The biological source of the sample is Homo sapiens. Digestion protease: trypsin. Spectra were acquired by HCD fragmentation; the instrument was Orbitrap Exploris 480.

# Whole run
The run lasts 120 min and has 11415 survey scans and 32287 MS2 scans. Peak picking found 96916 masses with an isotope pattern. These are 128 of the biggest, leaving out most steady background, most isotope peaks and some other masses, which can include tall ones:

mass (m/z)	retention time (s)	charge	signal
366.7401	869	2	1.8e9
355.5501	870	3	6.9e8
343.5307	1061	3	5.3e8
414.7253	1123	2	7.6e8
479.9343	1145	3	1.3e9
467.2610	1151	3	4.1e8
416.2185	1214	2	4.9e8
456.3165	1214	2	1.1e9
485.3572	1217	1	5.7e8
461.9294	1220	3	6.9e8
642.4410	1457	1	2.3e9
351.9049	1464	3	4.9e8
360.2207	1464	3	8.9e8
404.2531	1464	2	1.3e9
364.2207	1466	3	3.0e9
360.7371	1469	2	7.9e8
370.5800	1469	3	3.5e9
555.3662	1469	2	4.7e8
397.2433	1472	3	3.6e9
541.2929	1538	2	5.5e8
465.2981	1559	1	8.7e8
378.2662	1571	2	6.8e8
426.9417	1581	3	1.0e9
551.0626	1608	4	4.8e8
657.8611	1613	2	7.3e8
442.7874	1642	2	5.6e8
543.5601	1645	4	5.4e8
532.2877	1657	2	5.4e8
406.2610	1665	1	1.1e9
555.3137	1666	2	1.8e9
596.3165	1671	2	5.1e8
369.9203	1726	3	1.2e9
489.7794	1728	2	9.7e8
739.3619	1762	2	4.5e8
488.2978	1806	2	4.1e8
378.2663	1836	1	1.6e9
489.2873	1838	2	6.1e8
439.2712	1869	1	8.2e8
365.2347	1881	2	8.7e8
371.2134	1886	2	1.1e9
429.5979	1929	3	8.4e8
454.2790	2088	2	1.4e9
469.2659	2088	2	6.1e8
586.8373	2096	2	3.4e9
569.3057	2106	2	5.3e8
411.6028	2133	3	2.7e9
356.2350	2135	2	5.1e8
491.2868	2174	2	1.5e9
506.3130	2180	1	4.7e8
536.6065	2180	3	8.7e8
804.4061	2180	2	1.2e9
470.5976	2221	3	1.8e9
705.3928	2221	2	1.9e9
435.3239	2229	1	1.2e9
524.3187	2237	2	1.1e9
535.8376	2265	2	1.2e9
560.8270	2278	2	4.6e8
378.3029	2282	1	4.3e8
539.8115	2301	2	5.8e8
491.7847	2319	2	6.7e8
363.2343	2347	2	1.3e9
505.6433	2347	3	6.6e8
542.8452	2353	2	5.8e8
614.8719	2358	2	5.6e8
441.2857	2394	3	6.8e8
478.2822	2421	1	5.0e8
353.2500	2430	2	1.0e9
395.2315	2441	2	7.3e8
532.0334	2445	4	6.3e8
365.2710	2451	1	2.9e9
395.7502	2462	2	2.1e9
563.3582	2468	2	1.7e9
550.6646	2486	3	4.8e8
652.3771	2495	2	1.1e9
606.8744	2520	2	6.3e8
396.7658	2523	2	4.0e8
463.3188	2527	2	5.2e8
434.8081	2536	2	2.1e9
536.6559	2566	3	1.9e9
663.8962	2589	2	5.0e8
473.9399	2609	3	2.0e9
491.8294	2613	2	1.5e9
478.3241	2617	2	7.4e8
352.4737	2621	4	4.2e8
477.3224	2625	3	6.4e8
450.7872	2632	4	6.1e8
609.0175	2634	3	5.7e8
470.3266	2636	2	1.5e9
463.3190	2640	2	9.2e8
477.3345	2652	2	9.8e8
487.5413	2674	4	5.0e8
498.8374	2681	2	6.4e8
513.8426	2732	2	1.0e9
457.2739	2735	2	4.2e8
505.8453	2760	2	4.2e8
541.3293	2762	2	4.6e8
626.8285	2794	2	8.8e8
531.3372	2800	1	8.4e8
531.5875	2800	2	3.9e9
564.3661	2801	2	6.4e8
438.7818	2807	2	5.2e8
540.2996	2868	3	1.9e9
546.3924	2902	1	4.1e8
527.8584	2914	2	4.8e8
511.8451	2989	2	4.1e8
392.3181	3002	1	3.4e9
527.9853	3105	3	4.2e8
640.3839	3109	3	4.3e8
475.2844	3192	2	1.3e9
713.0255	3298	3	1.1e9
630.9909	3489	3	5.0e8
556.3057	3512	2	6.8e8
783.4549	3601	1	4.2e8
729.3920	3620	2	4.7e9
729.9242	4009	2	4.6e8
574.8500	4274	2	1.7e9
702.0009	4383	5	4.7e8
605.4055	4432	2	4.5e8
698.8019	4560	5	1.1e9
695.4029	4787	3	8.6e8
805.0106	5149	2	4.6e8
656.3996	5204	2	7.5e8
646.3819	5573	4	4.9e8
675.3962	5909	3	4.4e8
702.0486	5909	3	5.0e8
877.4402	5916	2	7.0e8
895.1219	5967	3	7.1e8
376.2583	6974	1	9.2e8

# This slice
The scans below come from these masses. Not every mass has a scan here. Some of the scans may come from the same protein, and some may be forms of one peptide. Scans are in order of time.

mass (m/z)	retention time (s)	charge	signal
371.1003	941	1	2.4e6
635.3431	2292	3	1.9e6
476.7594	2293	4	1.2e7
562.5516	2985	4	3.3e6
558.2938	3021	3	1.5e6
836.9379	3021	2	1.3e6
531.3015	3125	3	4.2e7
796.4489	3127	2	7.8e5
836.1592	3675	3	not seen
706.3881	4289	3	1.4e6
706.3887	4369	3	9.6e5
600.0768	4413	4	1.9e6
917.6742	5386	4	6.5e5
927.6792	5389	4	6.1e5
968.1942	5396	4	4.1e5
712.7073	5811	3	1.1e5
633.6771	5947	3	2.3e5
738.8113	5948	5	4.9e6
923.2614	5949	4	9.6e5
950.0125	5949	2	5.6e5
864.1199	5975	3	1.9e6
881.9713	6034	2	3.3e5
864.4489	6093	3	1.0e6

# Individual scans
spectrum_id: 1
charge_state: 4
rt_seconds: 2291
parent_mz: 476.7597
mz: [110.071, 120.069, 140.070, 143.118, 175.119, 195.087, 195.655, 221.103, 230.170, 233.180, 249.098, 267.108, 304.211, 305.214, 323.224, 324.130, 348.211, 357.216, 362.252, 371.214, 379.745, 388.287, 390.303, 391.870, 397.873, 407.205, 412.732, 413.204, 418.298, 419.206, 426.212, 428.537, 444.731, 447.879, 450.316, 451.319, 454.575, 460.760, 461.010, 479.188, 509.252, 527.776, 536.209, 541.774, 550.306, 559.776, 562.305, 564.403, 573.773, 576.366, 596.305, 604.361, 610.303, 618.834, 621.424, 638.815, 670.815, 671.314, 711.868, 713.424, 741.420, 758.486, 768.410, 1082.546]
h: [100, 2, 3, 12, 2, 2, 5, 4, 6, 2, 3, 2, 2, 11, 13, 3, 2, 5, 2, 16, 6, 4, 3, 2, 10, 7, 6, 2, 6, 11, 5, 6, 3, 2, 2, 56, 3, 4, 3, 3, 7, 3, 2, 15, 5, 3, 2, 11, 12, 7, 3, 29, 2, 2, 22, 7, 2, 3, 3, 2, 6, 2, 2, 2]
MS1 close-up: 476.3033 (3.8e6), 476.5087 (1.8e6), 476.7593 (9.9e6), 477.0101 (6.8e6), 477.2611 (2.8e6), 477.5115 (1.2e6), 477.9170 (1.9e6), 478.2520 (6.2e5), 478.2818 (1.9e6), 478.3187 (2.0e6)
Interpretation: [TMTpro]-IGEHM[Oxidation]EEHGIK[TMTpro]
Posterior probability: 0.99
Also possible: n/a
Peak labels: H immonium (110.071) | y1 (451.319) | b3 (604.361) | y3 (621.424) | b4^2 (371.214) | b7^2 (573.773) | y2 (564.403) | cleaved tag (305.214) | b6^2 (509.252) | a3 (576.366) | b1 (418.298) | y4^2 (379.745) | b8^3 (428.537) | b4 (741.420) | precursor-CH4SO^4 (460.760) | precursor-CH4SO^4 13C (461.010) | b5^2 (444.731) | internal GEH (324.130) | b9^2 13C (671.314) | a1 (390.303) | internal EH-H2O (249.098) | internal EH (267.108) | y4 (758.486) | b7-CH4SO (1082.546) | a4 (713.424) | internal HG (195.087) | b9^2 (670.815)

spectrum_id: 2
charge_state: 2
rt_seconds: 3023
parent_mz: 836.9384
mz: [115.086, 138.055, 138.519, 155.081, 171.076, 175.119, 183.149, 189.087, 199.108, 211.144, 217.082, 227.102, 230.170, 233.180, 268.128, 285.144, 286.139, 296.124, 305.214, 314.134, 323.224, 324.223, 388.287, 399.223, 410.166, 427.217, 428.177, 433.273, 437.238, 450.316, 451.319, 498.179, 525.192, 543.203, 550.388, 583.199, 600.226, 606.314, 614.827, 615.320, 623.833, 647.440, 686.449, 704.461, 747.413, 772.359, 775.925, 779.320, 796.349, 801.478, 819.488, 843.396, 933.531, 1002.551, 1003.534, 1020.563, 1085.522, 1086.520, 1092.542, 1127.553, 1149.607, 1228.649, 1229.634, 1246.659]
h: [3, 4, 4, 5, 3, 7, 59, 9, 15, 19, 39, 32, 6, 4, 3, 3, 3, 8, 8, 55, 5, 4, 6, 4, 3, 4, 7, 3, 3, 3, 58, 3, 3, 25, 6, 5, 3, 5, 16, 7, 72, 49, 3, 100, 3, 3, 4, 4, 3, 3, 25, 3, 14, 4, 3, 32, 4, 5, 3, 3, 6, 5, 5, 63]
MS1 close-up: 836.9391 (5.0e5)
Interpretation: SEPIPESNDGPVK[TMTpro]
Posterior probability: 0.99
Also possible: n/a
Peak labels: y4 (704.461) | y9^2 (623.833) | y9 (1246.659) | internal PI-CO (183.149) | y1 (451.319) | b3 (314.134) | y3 (647.440) | b2 (217.082) | y7 (1020.563) | internal EP (227.102) | internal PESND (543.203) | y5 (819.488) | internal PI (211.144) | y9-H2O^2 (614.827) | internal EP-CO (199.108) | y6 (933.531) | a2 (189.087) | cleaved tag (305.214) | b3-H2O (296.124) | internal PESN (428.177) | y9-NH3^2 (615.320) | y8 (1149.607) | y2 (550.388) | y9-H2O (1228.649) | internal GP (155.081) | y9-NH3 (1229.634) | a4 (399.223) | y7-H2O (1002.551) | b4 (427.217) | y7-NH3 (1003.534) | internal PESNDG (600.226) | y4-H2O (686.449) | internal EPIP (437.238) | y5-H2O (801.478) | a3 (286.139)

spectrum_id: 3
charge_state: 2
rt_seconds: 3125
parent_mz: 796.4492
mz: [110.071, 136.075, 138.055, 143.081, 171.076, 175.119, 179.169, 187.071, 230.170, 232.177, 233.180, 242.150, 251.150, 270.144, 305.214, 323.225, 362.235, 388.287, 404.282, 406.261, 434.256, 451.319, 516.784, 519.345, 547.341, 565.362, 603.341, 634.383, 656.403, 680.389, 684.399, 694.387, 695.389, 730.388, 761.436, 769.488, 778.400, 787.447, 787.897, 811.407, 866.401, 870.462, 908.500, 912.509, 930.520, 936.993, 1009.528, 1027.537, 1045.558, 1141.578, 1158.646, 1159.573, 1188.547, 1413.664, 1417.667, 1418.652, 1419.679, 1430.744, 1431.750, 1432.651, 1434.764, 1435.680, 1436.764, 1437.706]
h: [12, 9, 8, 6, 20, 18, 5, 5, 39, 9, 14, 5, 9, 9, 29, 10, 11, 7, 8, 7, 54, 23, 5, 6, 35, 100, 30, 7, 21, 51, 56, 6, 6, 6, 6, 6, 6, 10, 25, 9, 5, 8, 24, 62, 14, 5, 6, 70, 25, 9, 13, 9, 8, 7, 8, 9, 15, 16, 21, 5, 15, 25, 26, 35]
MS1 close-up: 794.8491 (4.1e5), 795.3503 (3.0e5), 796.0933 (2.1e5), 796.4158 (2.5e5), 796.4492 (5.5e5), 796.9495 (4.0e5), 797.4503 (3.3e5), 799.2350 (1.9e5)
Interpretation: [TMTpro]-ELHLDN[Deamidated]NK[TMTpro]
Posterior probability: 0.99
Also possible: n/a
Peak labels: y2 (565.362) | b6 (1027.537) | b5 (912.509) | b3 (684.399) | b1 (434.256) | y3 (680.389) | b2 (547.341) | cleaved tag (305.214) | y6 (1045.558) | y5 (908.500) | y1 (451.319) | a3 (656.403) | y7 (1158.646) | H immonium (110.071) | precursor-H2O^2 (787.447) | internal LH (251.150) | b7 (1141.578) | a1 (406.261) | a2 (519.345) | b6-H2O (1009.528)

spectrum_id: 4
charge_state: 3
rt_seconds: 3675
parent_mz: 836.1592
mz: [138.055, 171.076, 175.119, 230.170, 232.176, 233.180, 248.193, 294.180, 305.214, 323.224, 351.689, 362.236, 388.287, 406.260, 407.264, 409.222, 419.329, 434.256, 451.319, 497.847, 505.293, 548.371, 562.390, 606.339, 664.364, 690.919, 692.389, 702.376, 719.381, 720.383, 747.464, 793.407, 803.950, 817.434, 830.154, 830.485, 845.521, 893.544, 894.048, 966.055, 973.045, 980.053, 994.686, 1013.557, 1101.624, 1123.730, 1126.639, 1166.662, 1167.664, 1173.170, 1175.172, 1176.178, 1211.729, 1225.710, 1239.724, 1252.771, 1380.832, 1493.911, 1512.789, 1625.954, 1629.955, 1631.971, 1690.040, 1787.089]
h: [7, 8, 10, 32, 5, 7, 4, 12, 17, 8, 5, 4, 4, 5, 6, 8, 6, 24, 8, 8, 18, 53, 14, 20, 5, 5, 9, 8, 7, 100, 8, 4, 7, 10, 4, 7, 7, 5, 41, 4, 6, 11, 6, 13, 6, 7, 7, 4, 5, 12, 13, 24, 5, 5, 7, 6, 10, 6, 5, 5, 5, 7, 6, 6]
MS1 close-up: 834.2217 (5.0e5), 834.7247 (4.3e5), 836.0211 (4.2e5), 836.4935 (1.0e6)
Interpretation: unidentified

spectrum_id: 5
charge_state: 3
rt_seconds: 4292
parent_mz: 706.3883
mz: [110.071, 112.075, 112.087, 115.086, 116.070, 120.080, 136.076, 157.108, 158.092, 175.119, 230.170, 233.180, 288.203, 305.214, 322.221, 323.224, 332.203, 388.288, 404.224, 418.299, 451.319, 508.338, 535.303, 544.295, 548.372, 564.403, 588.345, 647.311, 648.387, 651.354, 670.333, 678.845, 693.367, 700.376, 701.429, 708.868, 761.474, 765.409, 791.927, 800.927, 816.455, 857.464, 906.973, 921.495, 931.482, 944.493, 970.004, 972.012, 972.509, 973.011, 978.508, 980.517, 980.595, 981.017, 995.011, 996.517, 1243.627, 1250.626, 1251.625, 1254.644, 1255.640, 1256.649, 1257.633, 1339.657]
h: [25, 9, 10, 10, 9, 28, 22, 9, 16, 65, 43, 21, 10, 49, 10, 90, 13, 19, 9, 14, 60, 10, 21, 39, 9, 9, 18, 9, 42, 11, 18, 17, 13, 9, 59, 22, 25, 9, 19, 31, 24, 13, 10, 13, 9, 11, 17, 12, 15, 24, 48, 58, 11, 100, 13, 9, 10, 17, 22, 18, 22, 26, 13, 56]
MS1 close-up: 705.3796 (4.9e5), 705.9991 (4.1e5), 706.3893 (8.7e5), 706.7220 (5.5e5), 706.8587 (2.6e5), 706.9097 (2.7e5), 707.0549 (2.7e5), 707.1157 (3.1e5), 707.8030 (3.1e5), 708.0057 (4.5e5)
Interpretation: [TMTpro]-TELLPGDRDN[Deamidated]LAIQTR
Posterior probability: 0.99
Also possible: n/a
Peak labels: y1 (175.119) | y6 (701.429) | y12-NH3 (1339.657) | cleaved tag (305.214) | b3 (648.387) | y9^2 (544.295) | b12^2 (800.927) | b4 (761.474) | y7 (816.455) | b10^2 (708.868) | b2 (535.303) | y14^2 (791.927) | y5 (588.345) | y12-NH3^2 (670.333) | y12^2 (678.845) | y1-NH3 (158.092) | b14^2 (921.495) | b13^2 (857.464) | b9^2 (651.354) | R-NH3 immonium (112.087) | y1-H2O (157.108) | b11^2 (765.409) | y8 (931.482) | y3 (404.224)

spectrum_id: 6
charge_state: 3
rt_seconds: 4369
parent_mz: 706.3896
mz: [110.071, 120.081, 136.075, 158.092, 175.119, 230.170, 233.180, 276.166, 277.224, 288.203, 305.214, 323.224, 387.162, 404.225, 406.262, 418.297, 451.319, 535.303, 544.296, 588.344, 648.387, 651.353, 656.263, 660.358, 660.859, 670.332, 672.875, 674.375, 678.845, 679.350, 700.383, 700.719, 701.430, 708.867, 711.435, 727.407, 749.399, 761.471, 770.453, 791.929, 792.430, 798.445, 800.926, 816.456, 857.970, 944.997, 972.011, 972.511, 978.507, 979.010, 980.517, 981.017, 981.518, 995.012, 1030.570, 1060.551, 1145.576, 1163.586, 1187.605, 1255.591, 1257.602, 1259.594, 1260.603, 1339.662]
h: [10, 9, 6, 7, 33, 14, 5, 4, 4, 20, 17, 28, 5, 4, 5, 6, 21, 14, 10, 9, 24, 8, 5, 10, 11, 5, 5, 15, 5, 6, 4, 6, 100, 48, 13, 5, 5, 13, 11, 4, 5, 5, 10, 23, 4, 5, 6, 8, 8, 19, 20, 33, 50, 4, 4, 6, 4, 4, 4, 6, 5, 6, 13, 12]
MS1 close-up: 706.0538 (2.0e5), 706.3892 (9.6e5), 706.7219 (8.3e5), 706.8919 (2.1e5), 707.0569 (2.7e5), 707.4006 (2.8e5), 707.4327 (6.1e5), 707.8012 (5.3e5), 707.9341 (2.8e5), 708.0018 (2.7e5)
Same precursor as scan 5. Recurring here: that scan's y1, y3, y5, y6, y7, y9^2, y12^2 and y14^2.
Interpretation: [TMTpro]-TELLPGDRDN[Deamidated]LAIQTR
Posterior probability: 0.99
Also possible: n/a
Peak labels: y6 (701.430) | b10^2 (708.867) | y1 (175.119) | b3 (648.387) | y7 (816.456) | cleaved tag (305.214) | b2 (535.303) | b4 (761.471) | y12-NH3 (1339.662) | b12^2 (800.926) | y9^2 (544.296) | y5 (588.344) | b9^2 (651.353) | y1-NH3 (158.092) | y12^2 13C (679.350) | precursor-NH3^3 (700.719) | y12^2 (678.845) | internal PGDRDN[Deamidated] (656.263) | internal DRD (387.162) | y7-H2O (798.445) | b1 (406.262) | y14^2 13C (792.430) | y12-NH3^2 (670.332) | y14^2 (791.929) | y3 (404.225) | precursor-H2O^3 (700.383) | b7 (1030.570) | y2 (276.166)

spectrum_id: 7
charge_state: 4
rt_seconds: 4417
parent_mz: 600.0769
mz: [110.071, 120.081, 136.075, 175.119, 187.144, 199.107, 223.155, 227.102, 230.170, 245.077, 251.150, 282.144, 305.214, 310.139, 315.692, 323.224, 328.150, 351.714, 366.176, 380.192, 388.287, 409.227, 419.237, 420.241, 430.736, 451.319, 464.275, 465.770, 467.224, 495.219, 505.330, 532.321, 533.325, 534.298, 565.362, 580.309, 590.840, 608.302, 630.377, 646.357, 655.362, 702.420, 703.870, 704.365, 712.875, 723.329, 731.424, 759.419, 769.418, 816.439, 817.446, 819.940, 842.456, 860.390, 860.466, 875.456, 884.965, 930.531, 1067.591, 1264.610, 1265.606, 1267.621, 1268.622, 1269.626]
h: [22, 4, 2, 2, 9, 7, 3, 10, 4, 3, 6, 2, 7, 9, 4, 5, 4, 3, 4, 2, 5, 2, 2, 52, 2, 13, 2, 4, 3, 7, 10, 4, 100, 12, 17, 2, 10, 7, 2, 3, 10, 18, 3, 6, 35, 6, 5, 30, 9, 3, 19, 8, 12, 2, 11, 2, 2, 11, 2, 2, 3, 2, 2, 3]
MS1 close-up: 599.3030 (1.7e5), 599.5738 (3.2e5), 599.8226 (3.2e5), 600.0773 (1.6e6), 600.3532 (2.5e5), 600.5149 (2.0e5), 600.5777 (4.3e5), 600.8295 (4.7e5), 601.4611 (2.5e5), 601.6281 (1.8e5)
Interpretation: [TMTpro]-DLPETLN[Deamidated]ELHLDHNK[TMTpro]
Posterior probability: 0.99
Also possible: n/a
Peak labels: b2 (533.325) | b1 (420.241) | y9^2 (712.875) | b4 (759.419) | H immonium (110.071) | y4 (817.446) | y3 (702.420) | y2 (565.362) | y1 (451.319) | b5-H2O (842.456) | y6^2 (534.298) | b5 (860.466) | y5 (930.531) | y8^2 (655.362) | y7^2 (590.840) | internal PE (227.102) | a2 (505.330) | internal PET-H2O (310.139) | y10^2 (769.418) | y11^2 (819.940) | cleaved tag (305.214) | internal N[Deamidated]ELH (495.219) | internal PE-CO (199.107) | y9-NH3^2 (704.365) | internal LH (251.150) | a4 (731.424) | internal HLD (366.176) | internal PET (328.150) | y5^2 (465.770) | y8-H2O^2 (646.357) | y9-H2O^2 (703.870) | y3^2 (351.714) | internal LH-CO (223.155) | internal N[Deamidated]E (245.077) | y12-H2O^2 (875.456) | y6 (1067.591) | internal ELH (380.192) | y4^2 (409.227) | b3 (630.377)

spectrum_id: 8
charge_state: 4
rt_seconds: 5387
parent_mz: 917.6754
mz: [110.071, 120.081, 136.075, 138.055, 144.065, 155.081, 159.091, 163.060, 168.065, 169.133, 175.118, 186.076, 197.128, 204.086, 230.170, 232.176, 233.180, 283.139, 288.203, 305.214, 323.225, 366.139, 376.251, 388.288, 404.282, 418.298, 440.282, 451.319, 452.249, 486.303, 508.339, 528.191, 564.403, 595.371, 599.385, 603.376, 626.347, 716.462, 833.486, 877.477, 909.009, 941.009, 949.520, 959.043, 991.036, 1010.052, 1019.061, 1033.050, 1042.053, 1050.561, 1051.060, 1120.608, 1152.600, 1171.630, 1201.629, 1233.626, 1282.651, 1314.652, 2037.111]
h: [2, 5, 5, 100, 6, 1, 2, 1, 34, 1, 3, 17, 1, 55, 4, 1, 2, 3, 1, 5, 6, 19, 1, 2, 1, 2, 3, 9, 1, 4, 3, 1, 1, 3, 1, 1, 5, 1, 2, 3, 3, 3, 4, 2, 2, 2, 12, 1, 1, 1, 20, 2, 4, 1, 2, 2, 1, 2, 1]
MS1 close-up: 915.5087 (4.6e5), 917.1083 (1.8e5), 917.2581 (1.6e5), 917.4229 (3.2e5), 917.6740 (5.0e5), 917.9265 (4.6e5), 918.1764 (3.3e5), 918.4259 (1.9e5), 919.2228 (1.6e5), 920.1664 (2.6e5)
Interpretation: [TMTpro]-M[Oxidation]IENGSLSFLPTLR carrying about 1769 Da of N-glycan of unsettled composition, taking the precursor as the M+1 isotope peak
Posterior probability: 0.90
Also possible: n/a
Peak labels: HexNAc fragment oxonium (138.055) | HexNAc oxonium (204.086) | HexNAc-2H2O oxonium (168.065) | Y1^2 (1051.060) | HexHexNAc oxonium (366.139) | HexNAc-H2O oxonium (186.076) | HexNAc fragment oxonium (144.065) | cleaved tag (305.214) | F immonium (120.081) | Y0^2 (949.520) | y4 (486.303) | y1 (175.118) | Y4^2 (1314.652) | y7 (833.486) | Y3^2 (1233.626) | b1 (452.249) | y5 (599.385) | Hex2HexNAc oxonium (528.191) | y2 (288.203)

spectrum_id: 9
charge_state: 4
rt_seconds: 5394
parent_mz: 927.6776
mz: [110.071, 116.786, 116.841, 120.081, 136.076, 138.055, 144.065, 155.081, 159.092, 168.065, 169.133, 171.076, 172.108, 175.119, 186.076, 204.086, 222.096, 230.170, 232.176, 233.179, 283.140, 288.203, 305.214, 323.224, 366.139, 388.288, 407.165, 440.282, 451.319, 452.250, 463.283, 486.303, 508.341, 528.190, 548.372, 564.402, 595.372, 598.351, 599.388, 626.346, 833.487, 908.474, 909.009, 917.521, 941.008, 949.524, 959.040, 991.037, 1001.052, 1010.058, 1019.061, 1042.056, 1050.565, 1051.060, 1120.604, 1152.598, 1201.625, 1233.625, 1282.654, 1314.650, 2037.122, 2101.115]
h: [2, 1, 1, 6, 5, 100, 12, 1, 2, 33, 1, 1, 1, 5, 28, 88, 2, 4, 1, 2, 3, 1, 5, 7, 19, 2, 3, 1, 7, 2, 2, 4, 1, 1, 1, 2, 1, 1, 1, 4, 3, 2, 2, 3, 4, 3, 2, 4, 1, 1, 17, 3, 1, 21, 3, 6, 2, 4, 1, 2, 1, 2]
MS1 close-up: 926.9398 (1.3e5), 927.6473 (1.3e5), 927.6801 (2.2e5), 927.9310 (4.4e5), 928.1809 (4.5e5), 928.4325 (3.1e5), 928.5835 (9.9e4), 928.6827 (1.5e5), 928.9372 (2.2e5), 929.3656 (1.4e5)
Interpretation: [TMTpro]-M[Oxidation]IENGSLSFLPTLR with an N-glycan of about 1810 Da, composition not settled
Posterior probability: 0.90
Also possible: n/a
Peak labels: HexNAc fragment oxonium (138.055) | HexNAc oxonium (204.086) | HexNAc-2H2O oxonium (168.065) | HexNAc-H2O oxonium (186.076) | Y1^2 (1051.060) | HexHexNAc oxonium (366.139) | HexNAc fragment oxonium (144.065) | b8 (1152.598) | F immonium (120.081) | cleaved tag (305.214) | y1 (175.119) | Y3^2 (1233.625) | y4 (486.303) | Y0^2 (949.524) | y7 (833.487) | Y4^2 (1314.650) | b1 (452.250) | Y1 (2101.115) | y5 (599.388) | Hex2HexNAc oxonium (528.190) | y2 (288.203)

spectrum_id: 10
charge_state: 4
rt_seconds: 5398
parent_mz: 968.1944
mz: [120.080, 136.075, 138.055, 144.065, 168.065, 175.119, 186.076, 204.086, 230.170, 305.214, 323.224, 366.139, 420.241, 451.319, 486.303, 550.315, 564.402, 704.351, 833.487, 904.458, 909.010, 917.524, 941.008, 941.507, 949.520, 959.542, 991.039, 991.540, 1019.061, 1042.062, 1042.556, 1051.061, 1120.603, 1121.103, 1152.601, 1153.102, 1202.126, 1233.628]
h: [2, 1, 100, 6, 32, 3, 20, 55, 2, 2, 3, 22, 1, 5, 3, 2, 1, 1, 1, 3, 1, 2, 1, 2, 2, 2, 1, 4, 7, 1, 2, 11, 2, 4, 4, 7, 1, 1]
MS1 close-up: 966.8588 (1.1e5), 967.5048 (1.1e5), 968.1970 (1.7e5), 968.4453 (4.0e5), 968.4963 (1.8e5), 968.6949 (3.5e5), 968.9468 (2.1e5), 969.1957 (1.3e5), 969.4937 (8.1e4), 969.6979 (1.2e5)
Interpretation: [TMTpro]-M[Oxidation]IENGSLSFLPTLR, glycosylated (about 1972 Da of glycan, composition uncertain)
Posterior probability: 0.90
Also possible: n/a
Peak labels: HexNAc fragment oxonium (138.055) | HexNAc oxonium (204.086) | HexNAc-2H2O oxonium (168.065) | HexHexNAc oxonium (366.139) | HexNAc-H2O oxonium (186.076) | Y1^2 (1051.061) | HexNAc fragment oxonium (144.065) | b8 (1152.601) | y1 (175.119) | y4 (486.303) | F immonium (120.080) | Y0^2 (949.520) | cleaved tag (305.214) | y7 (833.487) | Y3^2 (1233.628)

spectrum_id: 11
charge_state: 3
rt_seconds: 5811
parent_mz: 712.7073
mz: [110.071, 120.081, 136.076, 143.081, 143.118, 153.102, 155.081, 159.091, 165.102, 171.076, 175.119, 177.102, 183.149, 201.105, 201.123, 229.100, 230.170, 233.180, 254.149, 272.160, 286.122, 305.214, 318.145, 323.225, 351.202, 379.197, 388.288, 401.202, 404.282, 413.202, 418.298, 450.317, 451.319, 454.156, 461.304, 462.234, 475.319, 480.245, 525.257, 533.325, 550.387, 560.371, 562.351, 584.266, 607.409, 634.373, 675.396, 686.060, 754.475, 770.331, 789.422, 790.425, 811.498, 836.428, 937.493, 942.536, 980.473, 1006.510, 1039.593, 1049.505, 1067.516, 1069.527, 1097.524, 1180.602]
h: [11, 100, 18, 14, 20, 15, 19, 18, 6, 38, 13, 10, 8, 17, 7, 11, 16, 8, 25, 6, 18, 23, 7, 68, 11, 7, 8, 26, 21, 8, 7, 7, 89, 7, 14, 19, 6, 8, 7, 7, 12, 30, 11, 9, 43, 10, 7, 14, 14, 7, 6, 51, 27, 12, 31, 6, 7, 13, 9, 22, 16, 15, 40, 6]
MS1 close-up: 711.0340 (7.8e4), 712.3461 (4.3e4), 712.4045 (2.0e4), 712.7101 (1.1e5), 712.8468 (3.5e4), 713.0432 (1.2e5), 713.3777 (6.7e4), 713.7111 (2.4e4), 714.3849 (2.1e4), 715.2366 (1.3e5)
Interpretation: [TMTpro]-VGVN[Deamidated]DFC[Carbamidomethyl]PMGFGVK[TMTpro]
Posterior probability: 0.99
Also possible: n/a
Peak labels: F immonium (120.081) | y1 (451.319) | b5 (790.425) | y3 (607.409) | b7 (1097.524) | b6 (937.493) | b3 (560.371) | y5 (811.498) | cleaved tag (305.214) | b1 (404.282) | internal PMG (286.122) | internal PM-CO (201.105) | a7 (1069.527) | b2 (461.304) | y4 (754.475) | y2 (550.387) | internal PM (229.100) | y7 (1039.593) | b4 (675.396) | y6 (942.536)

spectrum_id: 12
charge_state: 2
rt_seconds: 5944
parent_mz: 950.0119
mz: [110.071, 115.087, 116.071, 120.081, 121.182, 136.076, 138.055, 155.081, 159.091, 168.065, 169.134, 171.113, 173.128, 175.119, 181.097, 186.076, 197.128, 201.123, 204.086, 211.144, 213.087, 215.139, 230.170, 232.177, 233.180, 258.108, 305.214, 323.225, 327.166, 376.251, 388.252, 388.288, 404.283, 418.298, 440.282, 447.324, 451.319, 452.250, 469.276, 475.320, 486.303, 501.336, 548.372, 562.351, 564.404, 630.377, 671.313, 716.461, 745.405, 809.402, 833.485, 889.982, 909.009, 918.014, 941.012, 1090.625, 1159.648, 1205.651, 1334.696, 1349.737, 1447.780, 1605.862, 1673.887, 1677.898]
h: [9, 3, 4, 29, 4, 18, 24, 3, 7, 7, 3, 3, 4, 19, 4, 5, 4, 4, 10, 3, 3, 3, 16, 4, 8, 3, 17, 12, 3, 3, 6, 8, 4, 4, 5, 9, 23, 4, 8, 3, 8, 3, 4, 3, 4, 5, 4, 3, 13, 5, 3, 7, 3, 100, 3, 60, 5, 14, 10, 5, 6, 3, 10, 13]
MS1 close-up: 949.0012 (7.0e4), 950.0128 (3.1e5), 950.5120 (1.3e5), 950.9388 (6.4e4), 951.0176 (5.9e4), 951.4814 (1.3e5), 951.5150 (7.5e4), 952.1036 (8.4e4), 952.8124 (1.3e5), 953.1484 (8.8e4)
Interpretation: [TMTpro]-M[Oxidation]IEN[Deamidated]GSLSFLPTLR
Posterior probability: 0.99
Also possible: n/a
Peak labels: precursor-CH4SO^2 (918.014) | y10 (1090.625) | F immonium (120.081) | y1 (175.119) | cleaved tag (305.214) | y11 (1205.651) | b4-CH4SO (745.405) | y12 (1334.696) | y4 (486.303) | y4-NH3 (469.276) | y13 (1447.780) | b3-CH4SO (630.377) | b4 (809.402) | b1 (452.250) | b2-CH4SO (501.336) | precursor-H2O^2 (941.012) | y7 (833.485)

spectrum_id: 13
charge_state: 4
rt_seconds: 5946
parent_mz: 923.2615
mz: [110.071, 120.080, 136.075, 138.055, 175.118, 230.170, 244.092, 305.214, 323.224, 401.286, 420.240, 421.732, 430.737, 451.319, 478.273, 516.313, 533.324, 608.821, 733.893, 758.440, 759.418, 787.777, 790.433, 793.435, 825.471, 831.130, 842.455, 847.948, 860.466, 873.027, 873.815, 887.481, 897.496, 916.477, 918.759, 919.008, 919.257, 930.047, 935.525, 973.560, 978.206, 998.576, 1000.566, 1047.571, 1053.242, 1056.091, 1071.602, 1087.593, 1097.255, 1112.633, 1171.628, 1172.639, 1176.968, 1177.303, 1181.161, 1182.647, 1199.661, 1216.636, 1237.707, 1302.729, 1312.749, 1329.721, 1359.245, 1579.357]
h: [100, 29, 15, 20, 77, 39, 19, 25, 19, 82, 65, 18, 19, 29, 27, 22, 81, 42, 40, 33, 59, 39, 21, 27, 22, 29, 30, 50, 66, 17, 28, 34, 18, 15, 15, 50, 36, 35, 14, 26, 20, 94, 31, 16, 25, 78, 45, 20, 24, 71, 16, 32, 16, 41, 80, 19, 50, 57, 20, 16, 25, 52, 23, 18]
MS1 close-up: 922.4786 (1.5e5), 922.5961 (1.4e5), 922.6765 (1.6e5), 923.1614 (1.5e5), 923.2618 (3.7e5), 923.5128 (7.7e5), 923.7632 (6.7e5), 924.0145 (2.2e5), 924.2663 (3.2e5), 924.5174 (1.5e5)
Compared with scan 7, this peptide measures about 1292.74 Da heavier. Shared peaks include that scan's b1, b2, b4 and b5. Shifted by that mass, divided by the ion's charge: scan 7's y9^2 to 1359.245 (y20^2 here).
Interpretation: [TMTpro]-DLPETLNELHLDHNK[TMTpro]IQAIELEDLLR
Posterior probability: 0.99
Also possible: n/a
Peak labels: H immonium (110.071) | y14^2 (998.576) | y3 (401.286) | b2 (533.324) | y17^2 (1181.161) | y15^2 (1056.091) | y1 (175.118) | y16^2 (1112.633) | b5 (860.466) | b1 (420.240) | b4 (759.418) | b8 (1216.636) | b9 (1329.721) | y10 (1199.661) | precursor-NH3^4 (919.008) | b12^2 (847.948) | y9 (1071.602) | b10^2 (733.893) | y17^3 (787.777) | precursor-NH3^4 13C (919.257) | y13^2 (930.047) | y7 (887.481) | y6 (758.440) | b25^3 (1172.639) | y8 (1000.566) | b5-H2O (842.455) | b16^3 (831.130) | b17^3 (873.815) | b15^3 (793.435) | y24^3 (1053.242) | y11 (1312.749) | cleaved tag (305.214) | b23^3 (1097.255) | y20^2 (1359.245) | y18^3 (825.471) | y4 (516.313) | b11^2 (790.433) | b20^3 (978.206) | y18^2 (1237.707) | b7 (1087.593) | internal NE (244.092) | b18^3 (897.496) | y24^2 (1579.357) | y12^2 (873.027) | y15-NH3^2 (1047.571) | precursor-H2O^4 (918.759) | b13^2 (916.477)

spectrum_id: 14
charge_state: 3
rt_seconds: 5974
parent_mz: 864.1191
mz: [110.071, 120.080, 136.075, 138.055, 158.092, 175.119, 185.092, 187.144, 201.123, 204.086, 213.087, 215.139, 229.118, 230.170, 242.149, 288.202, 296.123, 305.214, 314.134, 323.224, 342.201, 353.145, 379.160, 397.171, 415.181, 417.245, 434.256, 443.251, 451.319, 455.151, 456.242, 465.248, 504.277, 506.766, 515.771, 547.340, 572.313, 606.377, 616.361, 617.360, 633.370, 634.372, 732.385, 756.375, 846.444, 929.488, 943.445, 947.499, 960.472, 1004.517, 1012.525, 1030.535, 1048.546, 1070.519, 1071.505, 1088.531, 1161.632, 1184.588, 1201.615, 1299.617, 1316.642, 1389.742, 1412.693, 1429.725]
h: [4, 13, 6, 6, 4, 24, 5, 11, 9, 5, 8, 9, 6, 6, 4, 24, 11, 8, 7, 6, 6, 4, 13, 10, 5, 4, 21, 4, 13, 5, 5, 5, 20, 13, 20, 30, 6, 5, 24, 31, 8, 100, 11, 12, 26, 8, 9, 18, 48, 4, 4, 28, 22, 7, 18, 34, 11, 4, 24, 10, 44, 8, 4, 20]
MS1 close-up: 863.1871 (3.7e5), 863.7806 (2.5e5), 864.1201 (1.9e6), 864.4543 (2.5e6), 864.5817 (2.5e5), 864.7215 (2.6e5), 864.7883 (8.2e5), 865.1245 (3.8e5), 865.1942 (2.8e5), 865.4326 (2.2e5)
Interpretation: [TMTpro]-EISPDTTLLDLQNNDISELR
Posterior probability: 0.99
Also possible: n/a
Peak labels: b3 (634.372) | y8 (960.472) | y11 (1316.642) | y9 (1088.531) | y5 (617.360) | b2 (547.340) | b7-H2O (1030.535) | b5 (846.444) | b3-H2O (616.361) | y1 (175.119) | y10 (1201.615) | y2 (288.202) | b7 (1048.546) | b1 (434.256) | y4 (504.277) | y12 (1429.725) | b6 (947.499) | y9-NH3 (1071.505) | internal PDT-H2O (296.123) | internal TL-CO (187.144) | b8 (1161.632) | y6 (732.385) | y11-NH3 (1299.617) | internal IS (201.123) | internal TL (215.139) | y8-NH3 (943.445) | b6-H2O (929.488) | internal PD (213.087) | cleaved tag (305.214) | b10 (1389.742) | y9-H2O (1070.519) | internal PDT (314.134) | internal LLD (342.201) | internal LD (229.118) | a3 (606.377) | internal PDTT (415.181) | internal SP (185.092) | y3 (417.245) | internal TLLD (443.251) | y10-NH3 (1184.588) | y1-NH3 (158.092) | internal LQ (242.149) | y12-NH3 (1412.693)

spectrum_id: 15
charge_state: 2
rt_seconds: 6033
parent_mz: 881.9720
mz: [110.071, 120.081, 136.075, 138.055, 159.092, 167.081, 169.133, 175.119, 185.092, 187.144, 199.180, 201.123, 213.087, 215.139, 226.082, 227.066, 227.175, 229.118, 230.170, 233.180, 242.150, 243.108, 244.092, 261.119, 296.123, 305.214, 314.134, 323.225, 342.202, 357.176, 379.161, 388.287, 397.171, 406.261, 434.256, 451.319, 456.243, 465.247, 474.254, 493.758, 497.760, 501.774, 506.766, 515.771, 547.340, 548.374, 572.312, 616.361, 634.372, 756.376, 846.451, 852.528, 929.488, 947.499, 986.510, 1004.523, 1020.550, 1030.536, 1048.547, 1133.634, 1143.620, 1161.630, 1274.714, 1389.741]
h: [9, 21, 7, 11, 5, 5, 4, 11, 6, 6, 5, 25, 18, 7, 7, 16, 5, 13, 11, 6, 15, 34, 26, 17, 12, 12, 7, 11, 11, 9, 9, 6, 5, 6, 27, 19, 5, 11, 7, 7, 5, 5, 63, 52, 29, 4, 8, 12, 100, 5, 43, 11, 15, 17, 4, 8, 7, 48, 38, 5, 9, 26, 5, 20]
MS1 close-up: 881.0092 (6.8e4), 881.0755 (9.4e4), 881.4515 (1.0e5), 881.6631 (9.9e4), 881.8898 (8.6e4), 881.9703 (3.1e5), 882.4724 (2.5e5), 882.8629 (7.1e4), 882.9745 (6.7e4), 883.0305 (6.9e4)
Compared with scan 14, the neutral mass is about 827.41 Da lighter. The peaks in common include scan 14's b1, b2, b3, b5, b6, b7, b8 and b10. Shifted by that mass: scan 14's y9 to 261.119 (y2 here).
Interpretation: [TMTpro]-EISPDTTLLDLQN
Posterior probability: 0.99
Also possible: n/a
Peak labels: b3 (634.372) | b7-H2O (1030.536) | b5 (846.451) | b7 (1048.547) | y2-H2O (243.108) | b2 (547.340) | b1 (434.256) | y2-NH3 (244.092) | b8 (1161.630) | internal IS (201.123) | b10 (1389.741) | internal PD (213.087) | b6 (947.499) | y2 (261.119) | internal LQ (242.150) | b6-H2O (929.488) | internal LD (229.118) | internal PDT-H2O (296.123) | b3-H2O (616.361) | cleaved tag (305.214) | internal LLD (342.202) | y3-NH3 (357.176) | b8-H2O (1143.620) | internal PDT (314.134) | internal TL (215.139) | a7 (1020.550) | internal SP (185.092) | a1 (406.261) | internal TL-CO (187.144) | b9 (1274.714) | internal SP-H2O (167.081) | internal LL-CO (199.180) | internal LL (227.175) | a8 (1133.634)

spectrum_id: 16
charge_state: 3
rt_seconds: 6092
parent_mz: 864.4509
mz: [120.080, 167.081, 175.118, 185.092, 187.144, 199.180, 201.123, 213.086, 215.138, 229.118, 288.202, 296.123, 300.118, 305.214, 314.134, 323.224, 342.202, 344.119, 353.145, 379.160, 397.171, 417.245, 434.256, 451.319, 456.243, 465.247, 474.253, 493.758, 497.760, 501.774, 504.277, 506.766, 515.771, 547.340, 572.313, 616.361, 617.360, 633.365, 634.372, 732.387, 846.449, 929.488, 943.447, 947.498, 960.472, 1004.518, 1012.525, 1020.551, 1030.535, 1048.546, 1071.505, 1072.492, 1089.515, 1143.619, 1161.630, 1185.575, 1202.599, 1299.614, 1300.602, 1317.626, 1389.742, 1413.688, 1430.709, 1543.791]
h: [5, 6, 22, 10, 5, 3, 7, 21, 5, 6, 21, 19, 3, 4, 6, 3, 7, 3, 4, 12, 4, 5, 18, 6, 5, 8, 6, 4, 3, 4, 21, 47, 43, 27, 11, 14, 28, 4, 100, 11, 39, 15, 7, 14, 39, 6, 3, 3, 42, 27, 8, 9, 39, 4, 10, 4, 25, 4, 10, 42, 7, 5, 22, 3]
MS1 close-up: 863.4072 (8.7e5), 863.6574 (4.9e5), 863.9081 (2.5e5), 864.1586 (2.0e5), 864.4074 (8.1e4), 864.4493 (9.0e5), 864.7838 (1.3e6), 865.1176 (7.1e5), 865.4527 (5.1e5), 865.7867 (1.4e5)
Relative to scan 14, the neutral mass is about 1.00 Da heavier. Shared peaks include that scan's b10, y1, y2, y3, y4, y5, y6 and y8. Moved by the same mass: scan 14's y9 to 1089.515, y10 to 1202.599, y11 to 1317.626, y12 to 1430.709.
Interpretation: [TMTpro]-EISPDTTLLDLQ[Deamidated]NNDISELR
Posterior probability: 0.99
Also possible: n/a
Peak labels: b3 (634.372) | b7-H2O (1030.535) | y11 (1317.626) | b5 (846.449) | y8 (960.472) | y9 (1089.515) | y5 (617.360) | b7 (1048.546) | b2 (547.340) | y10 (1202.599) | y12 (1430.709) | y1 (175.118) | y2 (288.202) | y4 (504.277) | internal PD (213.086) | internal PDT-H2O (296.123) | b1 (434.256) | b6-H2O (929.488) | b3-H2O (616.361) | b6 (947.498) | y6 (732.387) | b8 (1161.630) | y11-NH3 (1300.602) | internal SP (185.092) | y9-NH3 (1072.492) | y9-H2O (1071.505) | b10 (1389.742) | y8-NH3 (943.447) | internal IS (201.123) | internal LLD (342.202) | internal SP-H2O (167.081) | internal LD (229.118) | internal PDT (314.134) | internal TL (215.138) | y3 (417.245) | y12-NH3 (1413.688) | internal TL-CO (187.144) | y10-NH3 (1185.575) | b8-H2O (1143.619) | y11-H2O (1299.614) | cleaved tag (305.214) | internal SPD (300.118) | internal NND (344.119) | a7 (1020.551) | y13 (1543.791)

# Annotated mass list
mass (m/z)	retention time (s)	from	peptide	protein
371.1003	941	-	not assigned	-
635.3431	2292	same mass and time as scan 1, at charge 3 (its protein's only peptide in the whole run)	[TMTpro]-IGEHM[Oxidation]EEHGIK[TMTpro]	TXNRD1 (rests on one peptide)
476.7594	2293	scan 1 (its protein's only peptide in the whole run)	[TMTpro]-IGEHM[Oxidation]EEHGIK[TMTpro]	TXNRD1 (rests on one peptide)
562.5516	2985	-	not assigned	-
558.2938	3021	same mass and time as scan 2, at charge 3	SEPIPESNDGPVK[TMTpro]	PDIA3
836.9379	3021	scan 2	SEPIPESNDGPVK[TMTpro]	PDIA3
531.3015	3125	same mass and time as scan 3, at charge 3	[TMTpro]-ELHLDN[Deamidated]NK[TMTpro]	BGN (or a close relative)
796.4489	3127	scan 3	[TMTpro]-ELHLDN[Deamidated]NK[TMTpro]	BGN (or a close relative)
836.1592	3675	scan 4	not assigned	-
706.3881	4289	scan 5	[TMTpro]-TELLPGDRDN[Deamidated]LAIQTR	IGFBP7
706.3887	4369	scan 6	[TMTpro]-TELLPGDRDN[Deamidated]LAIQTR	IGFBP7
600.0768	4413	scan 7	[TMTpro]-DLPETLN[Deamidated]ELHLDHNK[TMTpro]	BGN
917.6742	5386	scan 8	[TMTpro]-M[Oxidation]IENGSLSFLPTLR carrying about 1769 Da of N-glycan of unsettled composition, taking the precursor as the M+1 isotope peak	BGN
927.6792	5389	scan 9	[TMTpro]-M[Oxidation]IENGSLSFLPTLR with an N-glycan of about 1810 Da, composition not settled	BGN
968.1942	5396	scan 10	[TMTpro]-M[Oxidation]IENGSLSFLPTLR plus an N-glycan near 1972 Da; its composition is open	BGN
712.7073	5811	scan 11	[TMTpro]-VGVN[Deamidated]DFC[Carbamidomethyl]PMGFGVK[TMTpro]	BGN
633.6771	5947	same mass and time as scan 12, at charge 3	[TMTpro]-M[Oxidation]IEN[Deamidated]GSLSFLPTLR	BGN
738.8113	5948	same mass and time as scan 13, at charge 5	[TMTpro]-DLPETLNELHLDHNK[TMTpro]IQAIELEDLLR	BGN
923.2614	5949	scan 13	[TMTpro]-DLPETLNELHLDHNK[TMTpro]IQAIELEDLLR	BGN
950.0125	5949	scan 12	[TMTpro]-M[Oxidation]IEN[Deamidated]GSLSFLPTLR	BGN
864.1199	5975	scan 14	[TMTpro]-EISPDTTLLDLQNNDISELR	BGN
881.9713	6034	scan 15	[TMTpro]-EISPDTTLLDLQN	BGN
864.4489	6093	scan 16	[TMTpro]-EISPDTTLLDLQ[Deamidated]NNDISELR	BGN

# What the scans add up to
- Scans 3, 7, 8, 9, 10, 11, 12, 13, 14, 15 and 16: 7 peptides of Biglycan (BGN, P21810). These scans cover residues 87-106, 226-251, 267-288 and 315-328 of its 368 residues. 1 of the peptides could also come from a close relative.